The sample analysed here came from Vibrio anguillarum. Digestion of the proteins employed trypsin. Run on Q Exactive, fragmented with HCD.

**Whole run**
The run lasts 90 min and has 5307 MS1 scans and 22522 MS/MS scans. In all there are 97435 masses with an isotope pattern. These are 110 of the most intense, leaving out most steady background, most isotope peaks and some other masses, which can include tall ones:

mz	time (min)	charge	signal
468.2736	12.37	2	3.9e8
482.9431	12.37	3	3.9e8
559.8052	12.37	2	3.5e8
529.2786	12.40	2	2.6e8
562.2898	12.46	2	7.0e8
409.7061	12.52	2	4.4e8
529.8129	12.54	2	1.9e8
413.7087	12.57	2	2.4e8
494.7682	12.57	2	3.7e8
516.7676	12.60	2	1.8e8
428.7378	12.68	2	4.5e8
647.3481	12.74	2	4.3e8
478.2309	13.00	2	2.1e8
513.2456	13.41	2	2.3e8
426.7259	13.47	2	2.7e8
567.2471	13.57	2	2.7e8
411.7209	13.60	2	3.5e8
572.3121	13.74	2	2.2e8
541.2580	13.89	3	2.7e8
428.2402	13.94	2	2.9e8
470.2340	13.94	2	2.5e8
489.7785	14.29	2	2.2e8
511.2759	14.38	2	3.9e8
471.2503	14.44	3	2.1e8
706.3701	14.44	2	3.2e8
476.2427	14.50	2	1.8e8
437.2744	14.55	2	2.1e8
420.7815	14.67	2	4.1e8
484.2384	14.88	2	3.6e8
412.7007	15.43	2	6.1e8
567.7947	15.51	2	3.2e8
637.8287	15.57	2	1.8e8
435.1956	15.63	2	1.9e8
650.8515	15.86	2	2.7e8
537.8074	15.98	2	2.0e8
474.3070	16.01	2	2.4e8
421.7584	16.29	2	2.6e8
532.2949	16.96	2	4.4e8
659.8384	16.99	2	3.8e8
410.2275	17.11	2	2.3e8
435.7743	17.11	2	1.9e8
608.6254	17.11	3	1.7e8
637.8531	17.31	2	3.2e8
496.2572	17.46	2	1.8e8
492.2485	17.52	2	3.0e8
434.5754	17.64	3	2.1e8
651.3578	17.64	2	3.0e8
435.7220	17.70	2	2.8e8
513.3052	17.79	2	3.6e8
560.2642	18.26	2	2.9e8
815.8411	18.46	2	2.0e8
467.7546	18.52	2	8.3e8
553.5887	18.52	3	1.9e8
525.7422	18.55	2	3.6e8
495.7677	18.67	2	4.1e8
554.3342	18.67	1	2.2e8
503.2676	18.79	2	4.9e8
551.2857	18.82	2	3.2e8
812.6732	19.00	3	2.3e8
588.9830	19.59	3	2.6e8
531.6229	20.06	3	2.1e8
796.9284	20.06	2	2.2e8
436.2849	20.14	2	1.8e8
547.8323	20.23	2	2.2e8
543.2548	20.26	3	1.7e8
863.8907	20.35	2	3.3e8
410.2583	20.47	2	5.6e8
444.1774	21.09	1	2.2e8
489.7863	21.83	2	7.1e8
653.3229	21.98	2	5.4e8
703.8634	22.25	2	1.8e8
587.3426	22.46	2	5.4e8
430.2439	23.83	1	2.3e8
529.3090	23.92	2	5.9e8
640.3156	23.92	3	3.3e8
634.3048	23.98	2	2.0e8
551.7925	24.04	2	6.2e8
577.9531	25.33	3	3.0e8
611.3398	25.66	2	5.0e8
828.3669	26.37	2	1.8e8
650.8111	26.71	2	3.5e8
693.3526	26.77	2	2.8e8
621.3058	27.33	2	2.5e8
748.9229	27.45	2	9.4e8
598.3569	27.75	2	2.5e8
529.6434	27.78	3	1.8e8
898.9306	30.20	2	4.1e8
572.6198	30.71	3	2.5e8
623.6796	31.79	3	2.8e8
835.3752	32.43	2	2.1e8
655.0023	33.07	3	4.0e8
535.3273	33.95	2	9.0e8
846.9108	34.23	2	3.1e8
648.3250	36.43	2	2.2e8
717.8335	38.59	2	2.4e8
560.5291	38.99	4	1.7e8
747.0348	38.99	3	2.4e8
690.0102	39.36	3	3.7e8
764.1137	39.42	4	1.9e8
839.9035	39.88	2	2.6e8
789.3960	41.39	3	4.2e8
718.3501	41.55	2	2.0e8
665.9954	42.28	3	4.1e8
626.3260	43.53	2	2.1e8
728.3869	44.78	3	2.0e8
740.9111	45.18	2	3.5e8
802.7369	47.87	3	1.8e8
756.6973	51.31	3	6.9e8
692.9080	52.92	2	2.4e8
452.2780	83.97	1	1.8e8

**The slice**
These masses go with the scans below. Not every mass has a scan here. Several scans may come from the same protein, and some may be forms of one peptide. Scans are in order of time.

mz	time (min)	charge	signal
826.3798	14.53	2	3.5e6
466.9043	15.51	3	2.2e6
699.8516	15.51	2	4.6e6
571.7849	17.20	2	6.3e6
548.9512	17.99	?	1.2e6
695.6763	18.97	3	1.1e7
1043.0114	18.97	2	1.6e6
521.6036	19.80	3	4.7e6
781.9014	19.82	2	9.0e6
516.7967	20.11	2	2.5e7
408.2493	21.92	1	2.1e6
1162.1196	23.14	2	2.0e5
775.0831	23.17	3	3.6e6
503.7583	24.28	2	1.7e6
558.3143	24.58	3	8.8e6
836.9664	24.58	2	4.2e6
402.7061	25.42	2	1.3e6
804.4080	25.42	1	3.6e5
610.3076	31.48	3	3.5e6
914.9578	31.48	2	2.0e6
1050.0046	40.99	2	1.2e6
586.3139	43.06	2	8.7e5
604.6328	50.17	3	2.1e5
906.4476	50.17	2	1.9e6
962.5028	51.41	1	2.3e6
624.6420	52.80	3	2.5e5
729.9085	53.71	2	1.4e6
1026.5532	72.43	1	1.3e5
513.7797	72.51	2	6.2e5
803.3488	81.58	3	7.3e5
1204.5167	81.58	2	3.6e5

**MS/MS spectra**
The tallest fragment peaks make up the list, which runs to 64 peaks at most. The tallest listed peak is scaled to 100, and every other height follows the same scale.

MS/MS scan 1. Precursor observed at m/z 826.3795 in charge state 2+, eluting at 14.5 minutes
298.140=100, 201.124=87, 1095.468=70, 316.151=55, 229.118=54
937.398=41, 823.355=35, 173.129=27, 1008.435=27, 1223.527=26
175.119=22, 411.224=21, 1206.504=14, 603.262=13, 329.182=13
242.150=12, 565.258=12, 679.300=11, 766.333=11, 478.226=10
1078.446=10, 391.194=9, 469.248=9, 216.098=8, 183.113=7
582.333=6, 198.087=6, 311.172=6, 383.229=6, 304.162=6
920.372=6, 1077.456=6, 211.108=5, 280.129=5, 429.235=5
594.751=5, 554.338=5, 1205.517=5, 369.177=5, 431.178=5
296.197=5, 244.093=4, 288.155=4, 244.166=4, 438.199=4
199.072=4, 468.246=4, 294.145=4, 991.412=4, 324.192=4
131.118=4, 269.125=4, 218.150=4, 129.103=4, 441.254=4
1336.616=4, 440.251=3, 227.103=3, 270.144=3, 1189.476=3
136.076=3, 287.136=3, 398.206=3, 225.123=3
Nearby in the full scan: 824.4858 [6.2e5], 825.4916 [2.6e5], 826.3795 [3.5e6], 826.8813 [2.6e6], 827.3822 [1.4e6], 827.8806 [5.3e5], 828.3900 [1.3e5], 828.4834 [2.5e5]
Identified fragments:
mz,ion
175.119,y1
198.087,int. QS-H2O
201.124,a2
211.108,b2-H2O
216.098,int. QS
229.118,b2
242.150,int. LQ
287.136,y2-NH3
288.155,a3
298.140,b3-H2O
304.162,y2
311.172,int. SLQ-H2O
316.151,b3
329.182,int. SLQ
391.194,y3
411.224,b4-H2O
429.235,b4
478.226,y4
565.258,y5
603.262,y12-H2O 2+
679.300,y6
766.333,y7
823.355,y8
920.372,y9-NH3
937.398,y9
991.412,y10-NH3
1008.435,y10
1077.456,y11-H2O
1078.446,y11-NH3
1095.468,y11
1205.517,y12-H2O
1206.504,y12-NH3
1223.527,y12
1336.616,y13
Putative peptide: DLSLQSANGSNSSSER
Conf.: 99%

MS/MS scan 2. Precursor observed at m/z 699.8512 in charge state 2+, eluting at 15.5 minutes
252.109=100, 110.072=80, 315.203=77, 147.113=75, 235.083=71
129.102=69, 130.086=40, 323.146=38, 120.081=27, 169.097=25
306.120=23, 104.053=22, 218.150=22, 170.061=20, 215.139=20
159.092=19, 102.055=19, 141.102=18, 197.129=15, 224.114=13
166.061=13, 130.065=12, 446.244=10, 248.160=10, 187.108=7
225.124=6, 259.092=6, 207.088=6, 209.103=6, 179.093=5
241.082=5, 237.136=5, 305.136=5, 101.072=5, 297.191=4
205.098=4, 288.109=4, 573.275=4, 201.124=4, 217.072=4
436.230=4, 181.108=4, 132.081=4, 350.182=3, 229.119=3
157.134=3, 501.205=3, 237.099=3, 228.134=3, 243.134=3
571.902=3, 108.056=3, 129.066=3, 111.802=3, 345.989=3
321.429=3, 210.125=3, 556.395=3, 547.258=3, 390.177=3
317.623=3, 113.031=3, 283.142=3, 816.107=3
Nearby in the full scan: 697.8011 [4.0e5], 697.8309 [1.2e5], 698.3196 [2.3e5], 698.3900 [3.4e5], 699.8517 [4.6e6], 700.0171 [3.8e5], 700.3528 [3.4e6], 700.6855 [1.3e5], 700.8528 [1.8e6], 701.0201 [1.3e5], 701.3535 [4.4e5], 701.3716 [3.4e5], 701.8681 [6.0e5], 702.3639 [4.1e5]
Identified fragments:
mz,ion
101.072,immonium Q
104.053,immonium M
110.072,immonium H
120.081,immonium F
129.102,y1-H2O
130.086,y1-NH3
141.102,int. PA-CO
147.113,y1
169.097,int. PA
181.108,int. HA-CO
201.124,y2-NH3
205.098,int. GF
209.103,int. HA
218.150,y2
224.114,a2
235.083,b2-NH3
252.109,b2
297.191,y3-H2O
305.136,b3-H2O
306.120,b3-NH3
315.203,y3
323.146,b3
390.177,int. GFNA
436.230,b4
446.244,y4
547.258,b5-NH3
Putative peptide: NHALQGFNAMPAK
Conf.: 99%

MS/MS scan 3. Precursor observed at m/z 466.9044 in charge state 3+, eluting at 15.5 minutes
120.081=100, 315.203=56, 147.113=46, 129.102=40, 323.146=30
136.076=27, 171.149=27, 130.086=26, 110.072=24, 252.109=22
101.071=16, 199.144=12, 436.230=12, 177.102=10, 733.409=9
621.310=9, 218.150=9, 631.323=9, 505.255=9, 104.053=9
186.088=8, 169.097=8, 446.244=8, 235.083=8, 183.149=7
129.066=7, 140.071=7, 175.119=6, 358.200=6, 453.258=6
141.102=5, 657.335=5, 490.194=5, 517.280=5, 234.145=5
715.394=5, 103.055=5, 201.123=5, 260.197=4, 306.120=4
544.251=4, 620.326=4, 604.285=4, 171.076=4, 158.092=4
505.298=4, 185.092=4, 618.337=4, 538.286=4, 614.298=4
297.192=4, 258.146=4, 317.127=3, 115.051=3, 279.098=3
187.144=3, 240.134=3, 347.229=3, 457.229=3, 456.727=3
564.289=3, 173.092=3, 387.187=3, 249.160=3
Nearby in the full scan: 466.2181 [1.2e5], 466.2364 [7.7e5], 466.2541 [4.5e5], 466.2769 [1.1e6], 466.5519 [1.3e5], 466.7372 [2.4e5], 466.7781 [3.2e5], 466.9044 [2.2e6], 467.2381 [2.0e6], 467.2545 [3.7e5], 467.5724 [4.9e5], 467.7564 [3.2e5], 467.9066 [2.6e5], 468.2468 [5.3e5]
The same neutral mass as scan 2, at another charge and at about the same time. Shared peaks include scan 2's b2, b3, b4, y1, y2, y3 and y4.
Identified fragments:
mz,ion
101.071,immonium Q
104.053,immonium M
110.072,immonium H
120.081,immonium F
129.102,y1-H2O
130.086,y1-NH3
141.102,int. PA-CO
147.113,y1
158.092,int. QG-CO
169.097,int. PA
186.088,int. QG
201.123,y2-NH3
218.150,y2
235.083,b2-NH3
252.109,b2
297.192,y3-H2O
306.120,b3-NH3
315.203,y3
317.127,int. NAM
323.146,b3
436.230,b4
446.244,y4
517.280,y5
564.289,b5
604.285,b6-NH3
614.298,y6-NH3
621.310,b6
631.323,y6
Putative peptide: NHALQGFNAMPAK
Conf.: 99%

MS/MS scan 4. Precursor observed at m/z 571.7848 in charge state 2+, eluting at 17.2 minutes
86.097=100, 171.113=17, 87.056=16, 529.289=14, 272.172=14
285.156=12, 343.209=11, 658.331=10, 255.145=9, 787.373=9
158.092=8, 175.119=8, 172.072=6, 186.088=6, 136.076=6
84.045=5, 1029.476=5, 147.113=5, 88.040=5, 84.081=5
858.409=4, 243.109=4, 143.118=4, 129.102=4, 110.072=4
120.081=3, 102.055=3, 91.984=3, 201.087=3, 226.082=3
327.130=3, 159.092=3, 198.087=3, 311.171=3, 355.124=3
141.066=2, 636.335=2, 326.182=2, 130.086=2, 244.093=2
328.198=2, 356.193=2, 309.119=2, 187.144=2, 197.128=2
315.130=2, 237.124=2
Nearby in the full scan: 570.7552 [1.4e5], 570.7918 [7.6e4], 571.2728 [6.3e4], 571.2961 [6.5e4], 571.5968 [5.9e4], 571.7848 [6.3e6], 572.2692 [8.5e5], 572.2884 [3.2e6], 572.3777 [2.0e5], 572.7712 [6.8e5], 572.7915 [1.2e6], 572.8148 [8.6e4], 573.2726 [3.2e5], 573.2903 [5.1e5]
Identified fragments:
mz,ion
84.045,immonium E-H2O
86.097,immonium L/I
87.056,immonium N
102.055,immonium E
143.118,a2
158.092,y1-NH3
159.092,immonium W
171.113,b2
172.072,int. GN
175.119,y1
186.088,int. NA
201.087,int. AE
243.109,int. GNA
255.145,y2-NH3
272.172,y2
285.156,b3
315.130,int. NAE
326.182,y3-NH3
328.198,a4
343.209,y3
356.193,b4
529.289,y4
658.331,y5
787.373,y6
858.409,y7
1029.476,y9
Putative peptide: IGNAEEWAPR
Conf.: 99%

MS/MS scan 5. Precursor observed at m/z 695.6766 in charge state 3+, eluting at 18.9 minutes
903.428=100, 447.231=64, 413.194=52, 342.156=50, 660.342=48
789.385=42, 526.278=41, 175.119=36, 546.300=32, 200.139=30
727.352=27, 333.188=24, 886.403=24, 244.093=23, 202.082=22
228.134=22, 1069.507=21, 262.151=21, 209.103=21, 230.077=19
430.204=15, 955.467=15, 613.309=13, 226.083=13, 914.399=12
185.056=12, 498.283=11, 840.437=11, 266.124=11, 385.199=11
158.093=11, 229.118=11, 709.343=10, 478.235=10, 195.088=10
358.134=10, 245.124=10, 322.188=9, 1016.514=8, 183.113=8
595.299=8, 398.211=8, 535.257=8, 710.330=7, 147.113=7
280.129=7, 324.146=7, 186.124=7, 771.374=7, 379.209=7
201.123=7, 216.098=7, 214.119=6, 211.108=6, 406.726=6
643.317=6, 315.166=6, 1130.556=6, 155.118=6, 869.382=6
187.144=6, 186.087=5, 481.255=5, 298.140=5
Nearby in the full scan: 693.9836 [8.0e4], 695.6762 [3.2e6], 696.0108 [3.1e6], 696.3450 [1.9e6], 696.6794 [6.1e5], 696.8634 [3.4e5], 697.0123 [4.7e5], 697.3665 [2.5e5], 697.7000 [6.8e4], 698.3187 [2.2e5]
Identified fragments:
mz,ion
158.093,y1-NH3
175.119,y1
183.113,int. IS-H2O
186.087,int. NA
186.124,int. NV-CO
195.088,int. GH
200.139,int. NL-CO
201.123,int. IS
202.082,int. SN
209.103,int. HA
214.119,int. NV
216.098,int. NE-CO
226.083,int. NE-H2O
228.134,int. NL
229.118,int. LD
230.077,int. DN
244.093,int. NE
245.124,y2-NH3
262.151,y2
266.124,int. GHA
315.166,int. ISN
322.188,int. HAI
324.146,b3-H2O
333.188,y3
342.156,b3
358.134,int. NEN
379.209,int. GHAI
385.199,a4
413.194,b4
430.204,y4-NH3
447.231,y4
478.235,b9 2+
498.283,a5
526.278,b5
535.257,b10 2+
546.300,y5
595.299,b6-H2O
613.309,b6
643.317,y6-NH3
660.342,y6
709.343,b7-H2O
710.330,b7-NH3
727.352,b7
771.374,y7-H2O
789.385,y7
840.437,b8
886.403,y8-NH3
903.428,y8
955.467,b9
1016.514,y9
1069.507,b10
1130.556,y10
Putative peptide: FGHAISNLDNINENVNASR
Conf.: 99%

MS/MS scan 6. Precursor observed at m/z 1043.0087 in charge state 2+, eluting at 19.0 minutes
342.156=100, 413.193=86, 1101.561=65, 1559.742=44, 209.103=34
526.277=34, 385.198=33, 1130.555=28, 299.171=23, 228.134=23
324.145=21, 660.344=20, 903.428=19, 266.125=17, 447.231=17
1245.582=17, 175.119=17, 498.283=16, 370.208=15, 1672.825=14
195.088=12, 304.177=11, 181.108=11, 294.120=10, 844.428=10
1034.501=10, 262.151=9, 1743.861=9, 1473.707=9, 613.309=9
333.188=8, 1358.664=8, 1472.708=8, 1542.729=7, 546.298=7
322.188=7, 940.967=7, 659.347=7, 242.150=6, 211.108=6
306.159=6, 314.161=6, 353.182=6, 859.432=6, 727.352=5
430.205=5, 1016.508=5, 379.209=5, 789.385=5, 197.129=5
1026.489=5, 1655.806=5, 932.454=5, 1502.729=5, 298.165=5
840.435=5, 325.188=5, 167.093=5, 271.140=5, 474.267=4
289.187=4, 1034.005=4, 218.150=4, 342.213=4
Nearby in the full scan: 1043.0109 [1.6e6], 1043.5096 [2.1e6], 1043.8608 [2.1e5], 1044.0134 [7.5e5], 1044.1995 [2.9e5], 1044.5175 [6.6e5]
Same neutral mass as scan 5, in a different charge state and at about the same time. Shared peaks include scan 5's y3, y4, y5, y6, y7, y8, y9 and y10.
Identified fragments:
mz,ion
167.093,int. GH-CO
175.119,y1
181.108,int. HA-CO
195.088,int. GH
209.103,int. HA
228.134,int. NL
262.151,y2
266.125,int. GHA
314.161,a3
322.188,int. HAI
324.145,b3-H2O
333.188,y3
342.156,b3
379.209,int. GHAI
385.198,a4
413.193,b4
430.205,y4-NH3
447.231,y4
498.283,a5
526.277,b5
546.298,y5
613.309,b6
660.344,y6
727.352,b7
789.385,y7
840.435,b8
903.428,y8
932.454,y17-NH3 2+
940.967,y17 2+
1016.508,y9
1034.005,p-H2O 2+
1034.501,p-NH3 2+
1130.555,y10
1245.582,y11
1358.664,y12
1472.708,y13
1473.707,y13 M+1
1559.742,y14
1655.806,y15-NH3
1672.825,y15
1743.861,y16
Putative peptide: FGHAISNLDNINENVNASR
Conf.: 99%

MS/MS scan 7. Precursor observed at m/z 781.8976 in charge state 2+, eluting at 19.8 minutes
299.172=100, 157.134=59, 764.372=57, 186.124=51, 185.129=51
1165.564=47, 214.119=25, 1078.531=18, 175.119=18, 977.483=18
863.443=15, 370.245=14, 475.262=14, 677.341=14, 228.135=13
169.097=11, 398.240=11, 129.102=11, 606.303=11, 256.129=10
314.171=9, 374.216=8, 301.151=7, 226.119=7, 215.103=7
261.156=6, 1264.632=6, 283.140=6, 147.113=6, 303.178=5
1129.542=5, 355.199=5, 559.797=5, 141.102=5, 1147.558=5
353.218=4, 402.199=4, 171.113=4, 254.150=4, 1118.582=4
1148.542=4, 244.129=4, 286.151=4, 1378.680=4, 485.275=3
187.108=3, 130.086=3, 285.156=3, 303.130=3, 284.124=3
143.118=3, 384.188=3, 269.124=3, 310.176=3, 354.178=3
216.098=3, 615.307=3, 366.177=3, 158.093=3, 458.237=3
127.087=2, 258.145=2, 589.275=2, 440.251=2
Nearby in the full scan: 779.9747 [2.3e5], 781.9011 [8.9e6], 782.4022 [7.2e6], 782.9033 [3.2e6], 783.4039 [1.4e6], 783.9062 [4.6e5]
Identified fragments:
mz,ion
157.134,a2
158.093,y1-NH3
169.097,int. VS-H2O
175.119,y1
185.129,b2
186.124,int. NV-CO
187.108,int. VS
214.119,int. NV
216.098,int. TN
228.135,int. IN
258.145,int. VSA
283.140,int. NVS-H2O
286.151,y2-NH3
299.172,b3
301.151,int. NVS
303.130,int. STN
303.178,y2
370.245,a4
374.216,y3
398.240,b4
402.199,int. NVST
458.237,y4-NH3
475.262,y4
485.275,b5
589.275,y5-NH3
606.303,y5
677.341,y6
764.372,y7
863.443,y8
977.483,y9
1078.531,y10
1147.558,y11-H2O
1148.542,y11-NH3
1165.564,y11
1264.632,y12
1378.680,y13
Putative peptide: AINVSTNVSAMTAQR
Conf.: 90%

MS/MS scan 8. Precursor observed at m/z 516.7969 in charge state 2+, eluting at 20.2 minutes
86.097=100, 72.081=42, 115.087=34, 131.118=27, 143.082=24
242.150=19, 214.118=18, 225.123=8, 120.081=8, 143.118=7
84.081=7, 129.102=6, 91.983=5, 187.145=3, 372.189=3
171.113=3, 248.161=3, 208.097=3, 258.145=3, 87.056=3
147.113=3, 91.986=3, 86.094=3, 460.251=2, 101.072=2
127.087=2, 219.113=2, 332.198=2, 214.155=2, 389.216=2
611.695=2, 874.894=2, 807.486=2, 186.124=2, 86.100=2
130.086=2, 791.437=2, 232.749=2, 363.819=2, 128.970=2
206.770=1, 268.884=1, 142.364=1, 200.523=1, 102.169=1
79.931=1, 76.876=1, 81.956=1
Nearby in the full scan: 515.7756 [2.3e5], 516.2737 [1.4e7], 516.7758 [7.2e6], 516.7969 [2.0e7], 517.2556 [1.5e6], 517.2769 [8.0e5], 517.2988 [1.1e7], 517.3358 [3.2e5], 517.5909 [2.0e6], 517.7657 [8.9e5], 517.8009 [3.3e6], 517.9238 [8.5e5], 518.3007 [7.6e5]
Identified fragments:
mz,ion
84.081,immonium K-NH3
86.097,immonium L/I
87.056,immonium N
101.072,immonium Q
115.087,int. AA-CO
120.081,immonium F
129.102,y1-H2O
130.086,y1-NH3
143.082,int. AA
147.113,y1
214.155,a2
219.113,int. FA
225.123,b2-NH3
242.150,b2
258.145,y2-NH3
332.198,int. LFA
372.189,y3-NH3
389.216,y3
460.251,y4
791.437,y7
Putative peptide: LQLFAANQK
Conf.: 60%

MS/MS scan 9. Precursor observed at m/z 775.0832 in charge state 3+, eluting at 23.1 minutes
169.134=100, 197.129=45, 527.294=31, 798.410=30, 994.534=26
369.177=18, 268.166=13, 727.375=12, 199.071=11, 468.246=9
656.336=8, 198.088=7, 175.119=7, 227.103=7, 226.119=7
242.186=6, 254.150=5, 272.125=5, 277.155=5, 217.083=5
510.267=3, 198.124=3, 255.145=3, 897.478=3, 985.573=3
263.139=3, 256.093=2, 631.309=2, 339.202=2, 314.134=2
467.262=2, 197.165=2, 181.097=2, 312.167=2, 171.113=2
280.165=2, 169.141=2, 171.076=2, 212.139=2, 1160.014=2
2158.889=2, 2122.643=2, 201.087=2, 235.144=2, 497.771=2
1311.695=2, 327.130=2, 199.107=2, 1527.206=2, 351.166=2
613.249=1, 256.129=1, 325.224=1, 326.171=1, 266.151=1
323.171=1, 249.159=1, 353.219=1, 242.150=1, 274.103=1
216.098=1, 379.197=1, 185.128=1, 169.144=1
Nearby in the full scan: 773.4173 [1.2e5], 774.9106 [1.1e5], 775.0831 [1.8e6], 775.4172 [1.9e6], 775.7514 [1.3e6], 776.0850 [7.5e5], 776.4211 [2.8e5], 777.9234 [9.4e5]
Identified fragments:
mz,ion
175.119,y1
198.088,int. AGS-H2O
216.098,int. AGS
242.150,int. LAG
242.186,b2
254.150,int. PVG
255.145,y2-NH3
256.093,int. GSE-H2O
256.129,int. PTG
268.166,int. PVA
272.125,int. VGD
274.103,int. GSE
312.167,y3-NH3
314.134,int. SEP
325.224,int. KPV
326.171,int. EPV
339.202,int. PVAA
369.177,int. PVGD
468.246,int. PVGDV
497.771,y10 2+
510.267,y5-NH3
527.294,y5
631.309,int. PVGDVY
656.336,y6
727.375,y7
798.410,y8
897.478,y9
985.573,b9
994.534,y10
1311.695,b13-H2O
Putative peptide: IKPVGDVYLAGSEPVAAEPTGPR
Conf.: 90%

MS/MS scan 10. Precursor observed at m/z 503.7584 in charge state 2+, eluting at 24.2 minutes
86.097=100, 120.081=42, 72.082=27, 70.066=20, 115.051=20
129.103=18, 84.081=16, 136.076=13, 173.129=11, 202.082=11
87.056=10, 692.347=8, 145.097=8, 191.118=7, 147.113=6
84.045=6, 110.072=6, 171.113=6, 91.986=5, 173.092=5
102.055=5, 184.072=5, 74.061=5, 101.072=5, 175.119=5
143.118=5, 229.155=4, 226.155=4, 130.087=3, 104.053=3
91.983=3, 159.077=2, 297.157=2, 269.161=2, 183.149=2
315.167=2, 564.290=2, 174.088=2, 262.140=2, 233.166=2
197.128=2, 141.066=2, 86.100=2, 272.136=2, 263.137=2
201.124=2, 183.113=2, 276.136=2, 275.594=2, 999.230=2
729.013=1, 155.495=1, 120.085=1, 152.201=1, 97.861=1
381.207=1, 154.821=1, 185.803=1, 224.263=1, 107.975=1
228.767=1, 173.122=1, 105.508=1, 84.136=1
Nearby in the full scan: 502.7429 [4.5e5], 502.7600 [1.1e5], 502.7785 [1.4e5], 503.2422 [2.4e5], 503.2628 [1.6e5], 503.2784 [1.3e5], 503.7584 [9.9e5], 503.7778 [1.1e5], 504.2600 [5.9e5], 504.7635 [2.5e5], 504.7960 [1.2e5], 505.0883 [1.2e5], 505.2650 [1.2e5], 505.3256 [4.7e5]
Identified fragments:
mz,ion
84.045,immonium Q-NH3
86.097,immonium L/I
87.056,a1
101.072,immonium Q
115.051,b1
120.081,immonium F
143.118,int. LG-CO
171.113,int. LG
173.129,int. SL-CO
174.088,a2
175.119,y1
183.113,int. SL-H2O
184.072,b2-H2O
201.124,int. SL
202.082,b2
272.136,y2-NH3
276.136,int. FQ
297.157,b3-H2O
315.167,b3
564.290,y4
692.347,y6
Putative peptide: (carb)-ASLGAFQNR
Conf.: 80%

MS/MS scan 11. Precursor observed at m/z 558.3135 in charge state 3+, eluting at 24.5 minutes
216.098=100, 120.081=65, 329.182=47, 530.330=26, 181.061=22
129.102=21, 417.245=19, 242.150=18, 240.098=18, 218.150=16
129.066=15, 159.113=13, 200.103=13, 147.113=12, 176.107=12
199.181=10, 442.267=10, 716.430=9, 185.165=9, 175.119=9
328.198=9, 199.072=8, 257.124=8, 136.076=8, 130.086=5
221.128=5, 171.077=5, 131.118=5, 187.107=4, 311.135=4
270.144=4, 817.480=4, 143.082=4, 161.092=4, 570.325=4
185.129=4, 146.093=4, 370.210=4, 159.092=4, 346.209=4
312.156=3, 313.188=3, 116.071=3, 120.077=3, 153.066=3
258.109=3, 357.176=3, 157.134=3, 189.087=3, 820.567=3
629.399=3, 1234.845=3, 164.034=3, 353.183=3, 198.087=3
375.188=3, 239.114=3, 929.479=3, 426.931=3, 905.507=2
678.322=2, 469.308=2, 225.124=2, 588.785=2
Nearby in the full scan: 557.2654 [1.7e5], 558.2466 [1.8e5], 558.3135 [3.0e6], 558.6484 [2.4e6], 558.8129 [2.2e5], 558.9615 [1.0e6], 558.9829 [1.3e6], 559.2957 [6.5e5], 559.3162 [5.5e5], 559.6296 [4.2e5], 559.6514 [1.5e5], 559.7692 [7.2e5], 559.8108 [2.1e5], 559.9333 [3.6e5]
Identified fragments:
mz,ion
129.102,y1-H2O
130.086,y1-NH3
147.113,y1
157.134,int. LA-CO
159.113,int. SV-CO
161.092,int. ST-CO
171.077,int. ST-H2O
185.129,int. LA
187.107,int. SV
189.087,int. ST
198.087,b2-H2O
199.072,b2-NH3
200.103,int. QA
216.098,b2
218.150,y2
242.150,int. QI
257.124,int. QQ
312.156,b3-NH3
313.188,int. LAQ
328.198,y3-H2O
329.182,b3
346.209,y3
370.210,int. LQQ
375.188,int. STSV
417.245,y4
442.267,b4
530.330,y5
570.325,b5
629.399,y6
716.430,y7
817.480,y8
Putative peptide: SQILQQASTSVLAQAK
Conf.: 99%

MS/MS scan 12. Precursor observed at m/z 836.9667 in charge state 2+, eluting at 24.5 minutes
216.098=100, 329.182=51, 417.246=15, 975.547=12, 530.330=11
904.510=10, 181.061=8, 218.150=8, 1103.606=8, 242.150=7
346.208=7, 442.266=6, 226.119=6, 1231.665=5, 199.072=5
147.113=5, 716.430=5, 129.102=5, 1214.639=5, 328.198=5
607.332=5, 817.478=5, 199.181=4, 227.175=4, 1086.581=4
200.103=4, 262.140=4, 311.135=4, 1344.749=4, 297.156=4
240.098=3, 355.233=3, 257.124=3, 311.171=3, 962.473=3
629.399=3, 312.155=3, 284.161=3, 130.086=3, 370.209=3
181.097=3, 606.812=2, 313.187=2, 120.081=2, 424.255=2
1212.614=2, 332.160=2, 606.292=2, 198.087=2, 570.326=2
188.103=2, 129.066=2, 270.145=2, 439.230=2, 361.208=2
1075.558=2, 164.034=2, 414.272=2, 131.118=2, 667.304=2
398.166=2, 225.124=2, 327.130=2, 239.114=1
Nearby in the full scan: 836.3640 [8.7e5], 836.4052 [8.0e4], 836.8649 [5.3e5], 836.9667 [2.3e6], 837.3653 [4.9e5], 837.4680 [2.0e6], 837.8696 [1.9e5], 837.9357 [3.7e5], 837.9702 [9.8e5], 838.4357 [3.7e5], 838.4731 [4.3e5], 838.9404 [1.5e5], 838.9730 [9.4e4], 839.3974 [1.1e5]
The same neutral mass as scan 11, in a different charge state and at about the same time. The peaks in common include scan 11's y1, y2, y3, y4, y5, y6, y7 and y8.
Identified fragments:
mz,ion
129.102,y1-H2O
130.086,y1-NH3
147.113,y1
188.103,a2
198.087,b2-H2O
199.072,b2-NH3
199.181,int. IL-CO
200.103,int. QA
216.098,b2
218.150,y2
227.175,int. IL
242.150,int. QI
257.124,int. QQ
311.171,b3-H2O
312.155,b3-NH3
313.187,int. LAQ
328.198,y3-H2O
329.182,b3
346.208,y3
355.233,int. QIL
370.209,int. LQQ
414.272,a4
417.246,y4
424.255,b4-H2O
442.266,b4
530.330,y5
570.326,b5
607.332,y12-H2O 2+
629.399,y6
716.430,y7
817.478,y8
904.510,y9
975.547,y10
1086.581,y11-NH3
1103.606,y11
1214.639,y12-NH3
1231.665,y12
1344.749,y13
Putative peptide: SQILQQASTSVLAQAK
Conf.: 99%

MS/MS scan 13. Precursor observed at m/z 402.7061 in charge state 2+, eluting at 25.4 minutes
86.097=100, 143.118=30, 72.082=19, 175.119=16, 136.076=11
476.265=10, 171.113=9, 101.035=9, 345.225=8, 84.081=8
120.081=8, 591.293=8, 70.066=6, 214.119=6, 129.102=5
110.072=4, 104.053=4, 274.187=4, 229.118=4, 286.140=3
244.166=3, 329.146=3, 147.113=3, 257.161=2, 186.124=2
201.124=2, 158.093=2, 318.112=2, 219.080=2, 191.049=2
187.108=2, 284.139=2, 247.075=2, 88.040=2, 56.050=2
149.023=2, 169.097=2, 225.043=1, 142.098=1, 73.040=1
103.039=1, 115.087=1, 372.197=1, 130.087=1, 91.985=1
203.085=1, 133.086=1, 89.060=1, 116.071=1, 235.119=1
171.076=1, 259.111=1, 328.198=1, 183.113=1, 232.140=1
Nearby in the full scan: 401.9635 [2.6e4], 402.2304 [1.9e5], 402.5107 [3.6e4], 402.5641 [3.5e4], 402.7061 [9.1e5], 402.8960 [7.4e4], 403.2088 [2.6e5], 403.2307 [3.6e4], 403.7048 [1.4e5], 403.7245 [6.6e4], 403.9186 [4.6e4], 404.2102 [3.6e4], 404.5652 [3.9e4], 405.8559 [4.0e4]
Identified fragments:
mz,ion
72.082,immonium V
73.040,a1
86.097,immonium L/I
88.040,immonium D
101.035,b1
104.053,immonium M
143.118,int. AV-CO
158.093,y1-NH3
171.113,int. AV
175.119,y1
186.124,a2
201.124,int. LD-CO
203.085,int. MA
214.119,b2
219.080,int. DM-CO
229.118,int. LD
247.075,int. DM
257.161,y2-NH3
274.187,y2
318.112,int. DMA
328.198,y3-NH3
329.146,b3
345.225,y3
476.265,y4
591.293,y5
Putative peptide: (carb)-GLDMAVR
Conf.: 90%

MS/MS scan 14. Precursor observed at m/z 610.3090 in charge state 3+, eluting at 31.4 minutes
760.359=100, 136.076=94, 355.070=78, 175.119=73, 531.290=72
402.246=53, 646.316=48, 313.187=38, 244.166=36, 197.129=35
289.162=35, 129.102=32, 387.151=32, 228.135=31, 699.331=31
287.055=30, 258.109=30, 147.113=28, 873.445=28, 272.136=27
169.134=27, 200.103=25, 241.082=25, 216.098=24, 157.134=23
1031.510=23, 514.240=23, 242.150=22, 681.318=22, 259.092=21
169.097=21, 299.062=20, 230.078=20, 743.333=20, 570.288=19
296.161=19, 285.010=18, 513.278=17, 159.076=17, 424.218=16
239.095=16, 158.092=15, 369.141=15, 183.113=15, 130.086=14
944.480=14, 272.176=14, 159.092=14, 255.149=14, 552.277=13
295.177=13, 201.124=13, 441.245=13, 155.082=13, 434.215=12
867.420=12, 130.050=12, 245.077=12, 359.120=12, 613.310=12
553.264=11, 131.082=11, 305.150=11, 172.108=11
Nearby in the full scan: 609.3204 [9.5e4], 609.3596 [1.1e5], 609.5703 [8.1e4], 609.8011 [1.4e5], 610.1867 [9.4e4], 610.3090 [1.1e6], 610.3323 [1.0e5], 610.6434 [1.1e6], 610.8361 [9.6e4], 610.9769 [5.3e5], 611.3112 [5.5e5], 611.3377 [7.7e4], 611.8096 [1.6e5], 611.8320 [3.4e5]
Identified fragments:
mz,ion
131.082,int. SA-CO
158.092,y1-NH3
159.076,int. SA
172.108,a2
175.119,y1
200.103,b2
228.135,int. LN
230.078,int. ND
241.082,int. EE-H2O
242.150,int. IQ
245.077,int. DE
258.109,int. QE
259.092,int. EE
272.136,y2-NH3
289.162,y2
295.177,b3-H2O
296.161,b3-NH3
313.187,b3
359.120,int. NDE
369.141,int. QEE-H2O
387.151,int. QEE
402.246,y3
424.218,b4-NH3
441.245,b4
513.278,y4-H2O
531.290,y4
552.277,b5-H2O
553.264,b5-NH3
570.288,b5
646.316,y5
681.318,b6-H2O
699.331,b6
743.333,y6-NH3
760.359,y6
867.420,b8-H2O
873.445,y7
944.480,y8
1031.510,y9
Putative peptide: QAIQEEVSALNDELNR
Conf.: 99%

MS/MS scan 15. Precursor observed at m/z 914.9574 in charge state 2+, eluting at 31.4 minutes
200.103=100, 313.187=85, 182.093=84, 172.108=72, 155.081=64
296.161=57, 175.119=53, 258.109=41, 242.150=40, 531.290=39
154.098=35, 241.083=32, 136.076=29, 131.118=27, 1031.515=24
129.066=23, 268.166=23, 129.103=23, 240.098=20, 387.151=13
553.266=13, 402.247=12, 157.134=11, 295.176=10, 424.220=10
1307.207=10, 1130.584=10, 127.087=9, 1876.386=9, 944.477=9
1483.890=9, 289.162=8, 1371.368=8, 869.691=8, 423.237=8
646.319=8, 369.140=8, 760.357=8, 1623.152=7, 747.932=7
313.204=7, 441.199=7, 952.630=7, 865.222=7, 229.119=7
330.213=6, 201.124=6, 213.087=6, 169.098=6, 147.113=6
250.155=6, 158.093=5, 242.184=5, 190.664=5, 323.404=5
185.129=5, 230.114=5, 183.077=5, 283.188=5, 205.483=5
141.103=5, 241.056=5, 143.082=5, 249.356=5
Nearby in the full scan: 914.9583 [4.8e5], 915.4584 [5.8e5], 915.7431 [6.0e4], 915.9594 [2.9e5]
The same neutral mass as scan 14, in a different charge state and at about the same time. Shared peaks include scan 14's y1, y2, y3, y4, y5, y6, y8 and y9.
Identified fragments:
mz,ion
157.134,int. AI-CO
158.093,y1-NH3
172.108,a2
175.119,y1
182.093,b2-H2O
183.077,b2-NH3
185.129,int. AI
200.103,b2
201.124,int. EV-CO
229.119,int. EV
230.114,int. QE-CO
240.098,int. QE-H2O
242.150,int. IQ
258.109,int. QE
289.162,y2
295.176,b3-H2O
296.161,b3-NH3
313.187,b3
369.140,int. QEE-H2O
387.151,int. QEE
402.247,y3
423.237,b4-H2O
424.220,b4-NH3
531.290,y4
553.266,b5-NH3
646.319,y5
760.357,y6
944.477,y8
1031.515,y9
1130.584,y10
Putative peptide: QAIQEEVSALNDELNR
Conf.: 99%

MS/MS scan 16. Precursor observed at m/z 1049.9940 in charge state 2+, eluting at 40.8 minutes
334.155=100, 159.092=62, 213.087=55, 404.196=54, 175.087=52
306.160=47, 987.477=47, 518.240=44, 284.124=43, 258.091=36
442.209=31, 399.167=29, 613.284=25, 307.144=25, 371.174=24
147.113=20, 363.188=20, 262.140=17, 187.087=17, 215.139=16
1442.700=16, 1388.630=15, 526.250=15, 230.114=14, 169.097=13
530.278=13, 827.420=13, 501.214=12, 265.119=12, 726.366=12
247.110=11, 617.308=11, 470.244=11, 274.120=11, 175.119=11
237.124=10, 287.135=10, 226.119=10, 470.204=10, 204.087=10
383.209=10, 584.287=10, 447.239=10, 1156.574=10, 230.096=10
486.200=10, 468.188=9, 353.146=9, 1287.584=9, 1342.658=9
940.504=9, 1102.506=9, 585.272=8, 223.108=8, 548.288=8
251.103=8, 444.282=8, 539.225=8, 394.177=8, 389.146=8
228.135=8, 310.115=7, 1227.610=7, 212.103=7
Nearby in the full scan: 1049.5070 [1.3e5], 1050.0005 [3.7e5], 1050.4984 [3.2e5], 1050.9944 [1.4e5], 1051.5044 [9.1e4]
Identified fragments:
mz,ion
147.113,y1
159.092,immonium W
169.097,b2
262.140,y2
284.124,b3
363.188,y3
389.146,int. DWS
399.167,int. PDW
442.209,a4
470.204,b4
486.200,int. PDWS
526.250,y4
539.225,b5-H2O
613.284,y5
726.366,y6
827.420,y7
940.504,y8
1156.574,y10
1227.610,y11
Putative peptide: APDWSVTN(deam)ATDLTLSYTDK
Conf.: 60%
Other possibilities: APDWSVTNATDLTLSYTDK isolated at M+1, probability 25%
The 1 Da shift has two readings: isotope or deamidation.

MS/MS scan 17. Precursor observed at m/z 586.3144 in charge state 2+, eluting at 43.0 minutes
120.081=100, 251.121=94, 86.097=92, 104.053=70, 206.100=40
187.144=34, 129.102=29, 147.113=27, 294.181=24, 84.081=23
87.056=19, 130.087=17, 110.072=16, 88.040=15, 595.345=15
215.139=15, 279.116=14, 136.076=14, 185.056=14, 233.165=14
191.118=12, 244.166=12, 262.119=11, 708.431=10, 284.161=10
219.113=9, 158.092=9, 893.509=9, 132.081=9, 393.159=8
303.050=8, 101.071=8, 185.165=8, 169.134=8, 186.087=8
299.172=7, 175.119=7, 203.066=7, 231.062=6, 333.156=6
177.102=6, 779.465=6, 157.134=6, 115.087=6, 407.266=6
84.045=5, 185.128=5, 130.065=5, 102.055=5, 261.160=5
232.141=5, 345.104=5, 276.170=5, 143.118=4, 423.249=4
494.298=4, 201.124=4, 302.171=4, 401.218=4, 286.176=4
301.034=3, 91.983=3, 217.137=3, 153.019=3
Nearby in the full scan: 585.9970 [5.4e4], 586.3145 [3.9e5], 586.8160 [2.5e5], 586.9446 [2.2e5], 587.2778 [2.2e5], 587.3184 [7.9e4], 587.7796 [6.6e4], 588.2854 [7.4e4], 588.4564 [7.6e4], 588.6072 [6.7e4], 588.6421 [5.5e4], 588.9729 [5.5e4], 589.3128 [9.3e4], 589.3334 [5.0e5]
Identified fragments:
mz,ion
84.081,immonium K-NH3
86.097,immonium L/I
87.056,immonium N
104.053,immonium M
120.081,immonium F
129.102,y1-H2O
130.087,y1-NH3
147.113,y1
157.134,int. AI-CO
158.092,int. NA-CO
185.128,int. AI
186.087,int. NA
187.144,int. IT-CO
201.124,int. SL
215.139,int. IT
233.165,int. LF-CO
251.121,a2
261.160,int. LF
262.119,int. FN
276.170,y2-H2O
279.116,b2
284.161,int. ITS-H2O
286.176,int. AIT
294.181,y2
299.172,int. NAI
302.171,int. ITS
333.156,int. FNA
393.159,b3
407.266,y3
494.298,y4
595.345,y5
708.431,y6
779.465,y7
893.509,y8
Putative peptide: MFNAITSLFK
Conf.: 99%

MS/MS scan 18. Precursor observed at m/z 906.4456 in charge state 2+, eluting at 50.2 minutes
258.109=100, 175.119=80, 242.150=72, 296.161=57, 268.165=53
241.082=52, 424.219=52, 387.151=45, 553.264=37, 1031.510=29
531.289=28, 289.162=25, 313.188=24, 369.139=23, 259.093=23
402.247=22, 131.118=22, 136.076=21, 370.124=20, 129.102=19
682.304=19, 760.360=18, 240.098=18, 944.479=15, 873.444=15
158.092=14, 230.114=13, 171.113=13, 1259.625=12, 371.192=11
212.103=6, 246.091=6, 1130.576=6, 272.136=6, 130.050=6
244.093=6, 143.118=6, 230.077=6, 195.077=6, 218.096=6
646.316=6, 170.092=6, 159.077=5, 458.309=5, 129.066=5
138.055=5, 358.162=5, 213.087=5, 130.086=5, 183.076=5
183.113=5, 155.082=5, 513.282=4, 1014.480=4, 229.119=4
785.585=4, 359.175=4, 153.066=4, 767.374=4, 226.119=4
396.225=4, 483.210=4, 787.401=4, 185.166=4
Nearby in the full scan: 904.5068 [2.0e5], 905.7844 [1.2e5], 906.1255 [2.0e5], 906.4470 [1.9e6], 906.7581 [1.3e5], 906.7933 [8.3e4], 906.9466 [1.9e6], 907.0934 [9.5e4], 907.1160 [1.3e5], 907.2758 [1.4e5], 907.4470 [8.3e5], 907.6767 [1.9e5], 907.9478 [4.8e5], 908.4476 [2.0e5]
Against scan 15, this peptide measures about 17.02 Da lighter. Recurring here: scan 15's y2, y3, y4, y5, y6, y8, y9 and y10. Moved by the same mass: that scan's b2 to 183.076, b3 to 296.161.
Identified fragments:
mz,ion
155.082,a2
158.092,y1-NH3
159.077,int. SA
175.119,y1
183.076,b2
229.119,int. EV
230.077,int. ND
230.114,int. QE-CO
240.098,int. QE-H2O
241.082,int. EE-H2O
242.150,int. IQ
258.109,int. QE
259.093,int. EE
268.165,a3
272.136,y2-NH3
289.162,y2
296.161,b3
313.188,int. AIQ
358.162,int. EEV
369.139,int. QEE-H2O
371.192,int. IQE
387.151,int. QEE
396.225,a4
402.247,y3
424.219,b4
513.282,y4-H2O
531.289,y4
553.264,b5
646.316,y5
682.304,b6
760.360,y6
873.444,y7
944.479,y8
1014.480,y9-NH3
1031.510,y9
1130.576,y10
1259.625,y11
Putative peptide: (pyro)-QAIQEEVSALNDELNR
Conf.: 99%

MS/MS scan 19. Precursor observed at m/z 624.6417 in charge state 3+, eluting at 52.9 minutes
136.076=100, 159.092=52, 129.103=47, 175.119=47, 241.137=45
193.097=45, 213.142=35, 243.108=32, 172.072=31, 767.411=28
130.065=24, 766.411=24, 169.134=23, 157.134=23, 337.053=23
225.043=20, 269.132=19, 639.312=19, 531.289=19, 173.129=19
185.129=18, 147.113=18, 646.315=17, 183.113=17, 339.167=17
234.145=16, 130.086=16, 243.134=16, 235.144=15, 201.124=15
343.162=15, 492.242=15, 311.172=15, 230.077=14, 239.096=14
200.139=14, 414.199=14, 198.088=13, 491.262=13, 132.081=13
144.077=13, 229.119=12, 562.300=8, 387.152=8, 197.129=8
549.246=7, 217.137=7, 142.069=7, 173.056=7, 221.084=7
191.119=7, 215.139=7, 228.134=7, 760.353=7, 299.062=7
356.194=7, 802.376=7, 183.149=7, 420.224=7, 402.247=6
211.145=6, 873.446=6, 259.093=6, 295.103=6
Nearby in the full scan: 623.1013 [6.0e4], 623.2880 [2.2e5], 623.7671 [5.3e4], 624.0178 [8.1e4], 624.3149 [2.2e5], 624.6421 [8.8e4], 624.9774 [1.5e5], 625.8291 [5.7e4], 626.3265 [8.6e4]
Relative to scan 14, the neutral mass is about 43.00 Da heavier. Recurring here: scan 14's y1, y3, y4, y5, y6 and y7. Shifted by that mass: scan 14's b2 to 243.108, b3 to 356.194.
Identified fragments:
mz,ion
144.077,a1
172.072,b1
175.119,y1
243.108,b2
339.167,b3-NH3
356.194,b3
402.247,y3
531.289,y4
646.315,y5
760.353,y6
873.446,y7
Putative peptide: (carb)-QAIQEEVSALNDELNR
Conf.: 90%

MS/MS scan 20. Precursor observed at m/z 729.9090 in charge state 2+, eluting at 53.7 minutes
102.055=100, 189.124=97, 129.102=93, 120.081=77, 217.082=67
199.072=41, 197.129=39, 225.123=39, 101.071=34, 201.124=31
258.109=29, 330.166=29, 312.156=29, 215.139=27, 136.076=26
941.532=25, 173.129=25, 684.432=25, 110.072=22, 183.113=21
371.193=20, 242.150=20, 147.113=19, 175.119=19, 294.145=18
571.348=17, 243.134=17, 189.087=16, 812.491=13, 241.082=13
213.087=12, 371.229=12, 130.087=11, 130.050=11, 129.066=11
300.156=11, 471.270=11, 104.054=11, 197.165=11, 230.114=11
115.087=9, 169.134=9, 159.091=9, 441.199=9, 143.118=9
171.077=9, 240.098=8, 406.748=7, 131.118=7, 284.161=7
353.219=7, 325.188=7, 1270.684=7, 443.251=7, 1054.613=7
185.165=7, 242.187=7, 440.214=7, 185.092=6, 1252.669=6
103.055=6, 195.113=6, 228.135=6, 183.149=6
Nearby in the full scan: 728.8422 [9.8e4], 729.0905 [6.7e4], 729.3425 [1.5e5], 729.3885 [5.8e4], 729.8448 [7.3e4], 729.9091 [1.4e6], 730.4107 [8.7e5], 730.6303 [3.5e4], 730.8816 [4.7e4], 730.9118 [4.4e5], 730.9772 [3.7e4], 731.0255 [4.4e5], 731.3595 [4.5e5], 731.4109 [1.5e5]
Identified fragments:
mz,ion
101.071,immonium Q
102.055,immonium E
189.124,y2
242.187,b2
300.156,y3-H2O
353.219,b3-H2O
371.229,b3
406.748,b7 2+
471.270,b8 2+
571.348,b5
684.432,b6
812.491,b7
941.532,b8
1054.613,b9
1252.669,b11-H2O
1270.684,b11
Putative peptide: KLESLLQELSELG
Conf.: 99%

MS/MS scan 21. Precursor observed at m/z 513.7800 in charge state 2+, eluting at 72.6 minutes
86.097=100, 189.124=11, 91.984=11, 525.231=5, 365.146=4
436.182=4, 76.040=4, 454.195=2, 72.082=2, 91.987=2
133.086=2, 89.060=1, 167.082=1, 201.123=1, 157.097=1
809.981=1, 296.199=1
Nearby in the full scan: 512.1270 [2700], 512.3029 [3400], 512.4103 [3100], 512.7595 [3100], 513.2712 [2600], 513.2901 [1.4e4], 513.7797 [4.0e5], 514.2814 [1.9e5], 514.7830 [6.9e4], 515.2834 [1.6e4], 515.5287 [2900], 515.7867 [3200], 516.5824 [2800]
Identified fragments:
mz,ion
76.040,y1
86.097,immonium L/I
189.124,y2
201.123,int. LS
365.146,b4-H2O
436.182,b5-H2O
454.195,b5
525.231,b6
Putative peptide: (pyro)-QSPSAALSLLG
Conf.: 90%

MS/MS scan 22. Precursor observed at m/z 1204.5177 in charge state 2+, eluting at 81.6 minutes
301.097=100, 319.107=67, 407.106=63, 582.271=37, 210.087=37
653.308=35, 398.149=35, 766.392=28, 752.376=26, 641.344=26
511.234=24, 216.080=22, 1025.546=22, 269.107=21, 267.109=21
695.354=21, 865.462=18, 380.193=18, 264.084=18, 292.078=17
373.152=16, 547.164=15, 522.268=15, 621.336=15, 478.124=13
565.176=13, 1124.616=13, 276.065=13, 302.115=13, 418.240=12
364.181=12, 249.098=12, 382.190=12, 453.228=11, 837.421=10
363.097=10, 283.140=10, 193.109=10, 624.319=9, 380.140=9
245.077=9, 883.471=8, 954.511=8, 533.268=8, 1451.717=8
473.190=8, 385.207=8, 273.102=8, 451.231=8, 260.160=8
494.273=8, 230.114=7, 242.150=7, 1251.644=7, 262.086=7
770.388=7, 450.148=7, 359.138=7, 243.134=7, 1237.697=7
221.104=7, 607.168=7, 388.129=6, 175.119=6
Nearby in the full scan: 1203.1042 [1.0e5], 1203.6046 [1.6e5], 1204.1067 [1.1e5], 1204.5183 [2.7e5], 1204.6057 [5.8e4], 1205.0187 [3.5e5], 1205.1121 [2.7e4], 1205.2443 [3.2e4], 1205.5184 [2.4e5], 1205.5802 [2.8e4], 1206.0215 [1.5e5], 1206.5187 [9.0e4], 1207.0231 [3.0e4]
Identified fragments:
mz,ion
242.150,y3-H2O
260.160,y3
301.097,b3-H2O
319.107,b3
363.097,int. DC(cam)S
380.140,int. EHM-H2O
380.193,int. IEH
382.190,int. HMI
385.207,int. AAIE
398.149,int. EHM
407.106,int. C(cam)MD
450.148,b4
451.231,int. AIEH
453.228,int. HMIA
473.190,int. DDEI
478.124,int. DC(cam)SD
511.234,int. IEHM
547.164,b5-H2O
565.176,b5
641.344,y6
752.376,y7-H2O
770.388,y7
865.462,y8-H2O
883.471,y8
954.511,y9
1025.546,y10
1124.616,y11
1237.697,y12
Putative peptide: GTC(cam)MDC(cam)SDDEIVAAIEHMIAGL
Conf.: 99%

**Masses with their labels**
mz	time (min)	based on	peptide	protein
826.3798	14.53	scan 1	DLSLQSANGSNSSSER	flaB
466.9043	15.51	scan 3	NHALQGFNAMPAK	Cytochrome c5 family protein (A0A1Y0P2C6)
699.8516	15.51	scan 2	NHALQGFNAMPAK	Cytochrome c5 family protein (A0A1Y0P2C6)
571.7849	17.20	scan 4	IGNAEEWAPR	Cytochrome c5 family protein (A0A1Y0P2C6)
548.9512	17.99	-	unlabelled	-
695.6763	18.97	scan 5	FGHAISNLDNINENVNASR	flaB
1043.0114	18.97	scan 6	FGHAISNLDNINENVNASR	flaB
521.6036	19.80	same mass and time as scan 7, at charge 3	AINVSTNVSAMTAQR	flaB
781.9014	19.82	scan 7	AINVSTNVSAMTAQR	flaB
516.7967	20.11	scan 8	LQLFAANQK (uncertain)	flaB, if the peptide is right
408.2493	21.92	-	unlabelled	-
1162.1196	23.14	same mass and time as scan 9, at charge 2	IKPVGDVYLAGSEPVAAEPTGPR	Cytochrome c5 family protein (A0A1Y0P2C6)
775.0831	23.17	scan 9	IKPVGDVYLAGSEPVAAEPTGPR	Cytochrome c5 family protein (A0A1Y0P2C6)
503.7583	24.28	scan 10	(carb)-ASLGAFQNR (uncertain)	flaB, if the peptide is right
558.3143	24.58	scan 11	SQILQQASTSVLAQAK	flaB
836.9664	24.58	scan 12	SQILQQASTSVLAQAK	flaB
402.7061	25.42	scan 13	(carb)-GLDMAVR	flaB
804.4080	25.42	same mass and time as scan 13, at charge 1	(carb)-GLDMAVR	flaB
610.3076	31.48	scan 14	QAIQEEVSALNDELNR	flaB
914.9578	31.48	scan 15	QAIQEEVSALNDELNR	flaB
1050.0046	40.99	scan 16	APDWSVTN(deam)ATDLTLSYTDK (uncertain)	flaB
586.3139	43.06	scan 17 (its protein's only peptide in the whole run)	MFNAITSLFK	Co-chaperone DjlA N-terminal domain-containing protein (A0AAW4AZU7) (rests on one peptide)
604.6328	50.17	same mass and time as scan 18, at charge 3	(pyro)-QAIQEEVSALNDELNR	flaB
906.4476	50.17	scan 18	(pyro)-QAIQEEVSALNDELNR	flaB
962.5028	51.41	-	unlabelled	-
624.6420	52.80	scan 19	(carb)-QAIQEEVSALNDELNR	flaB
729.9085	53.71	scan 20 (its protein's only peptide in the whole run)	KLESLLQELSELG	DUF1090 domain-containing protein (A0AAW4ALP9) (rests on one peptide)
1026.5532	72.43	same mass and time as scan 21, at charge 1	(pyro)-QSPSAALSLLG	flaB
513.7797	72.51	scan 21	(pyro)-QSPSAALSLLG	flaB
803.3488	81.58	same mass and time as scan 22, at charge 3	GTC(cam)MDC(cam)SDDEIVAAIEHMIAGL	Cytochrome c5 family protein (A0A1Y0P2C6)
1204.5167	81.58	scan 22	GTC(cam)MDC(cam)SDDEIVAAIEHMIAGL	Cytochrome c5 family protein (A0A1Y0P2C6)

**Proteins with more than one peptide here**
- Scans 1, 5, 6, 7, 11, 12, 13, 14, 15, 16, 18, 19 and 21: 8 peptides of Flagellin B (flaB, Q56572). These scans cover residues 2-16, 60-66, 94-125, 183-201, 314-332 and 350-376 of its 376 residues. Scans 8 and 10 may belong here too.
- Scans 2, 3, 4, 9 and 22: 4 peptides of Cytochrome c5 family protein (DYL72_07075, A0A1Y0P2C6). These scans cover residues 36-58, 82-91 and 101-135 of its 135 residues.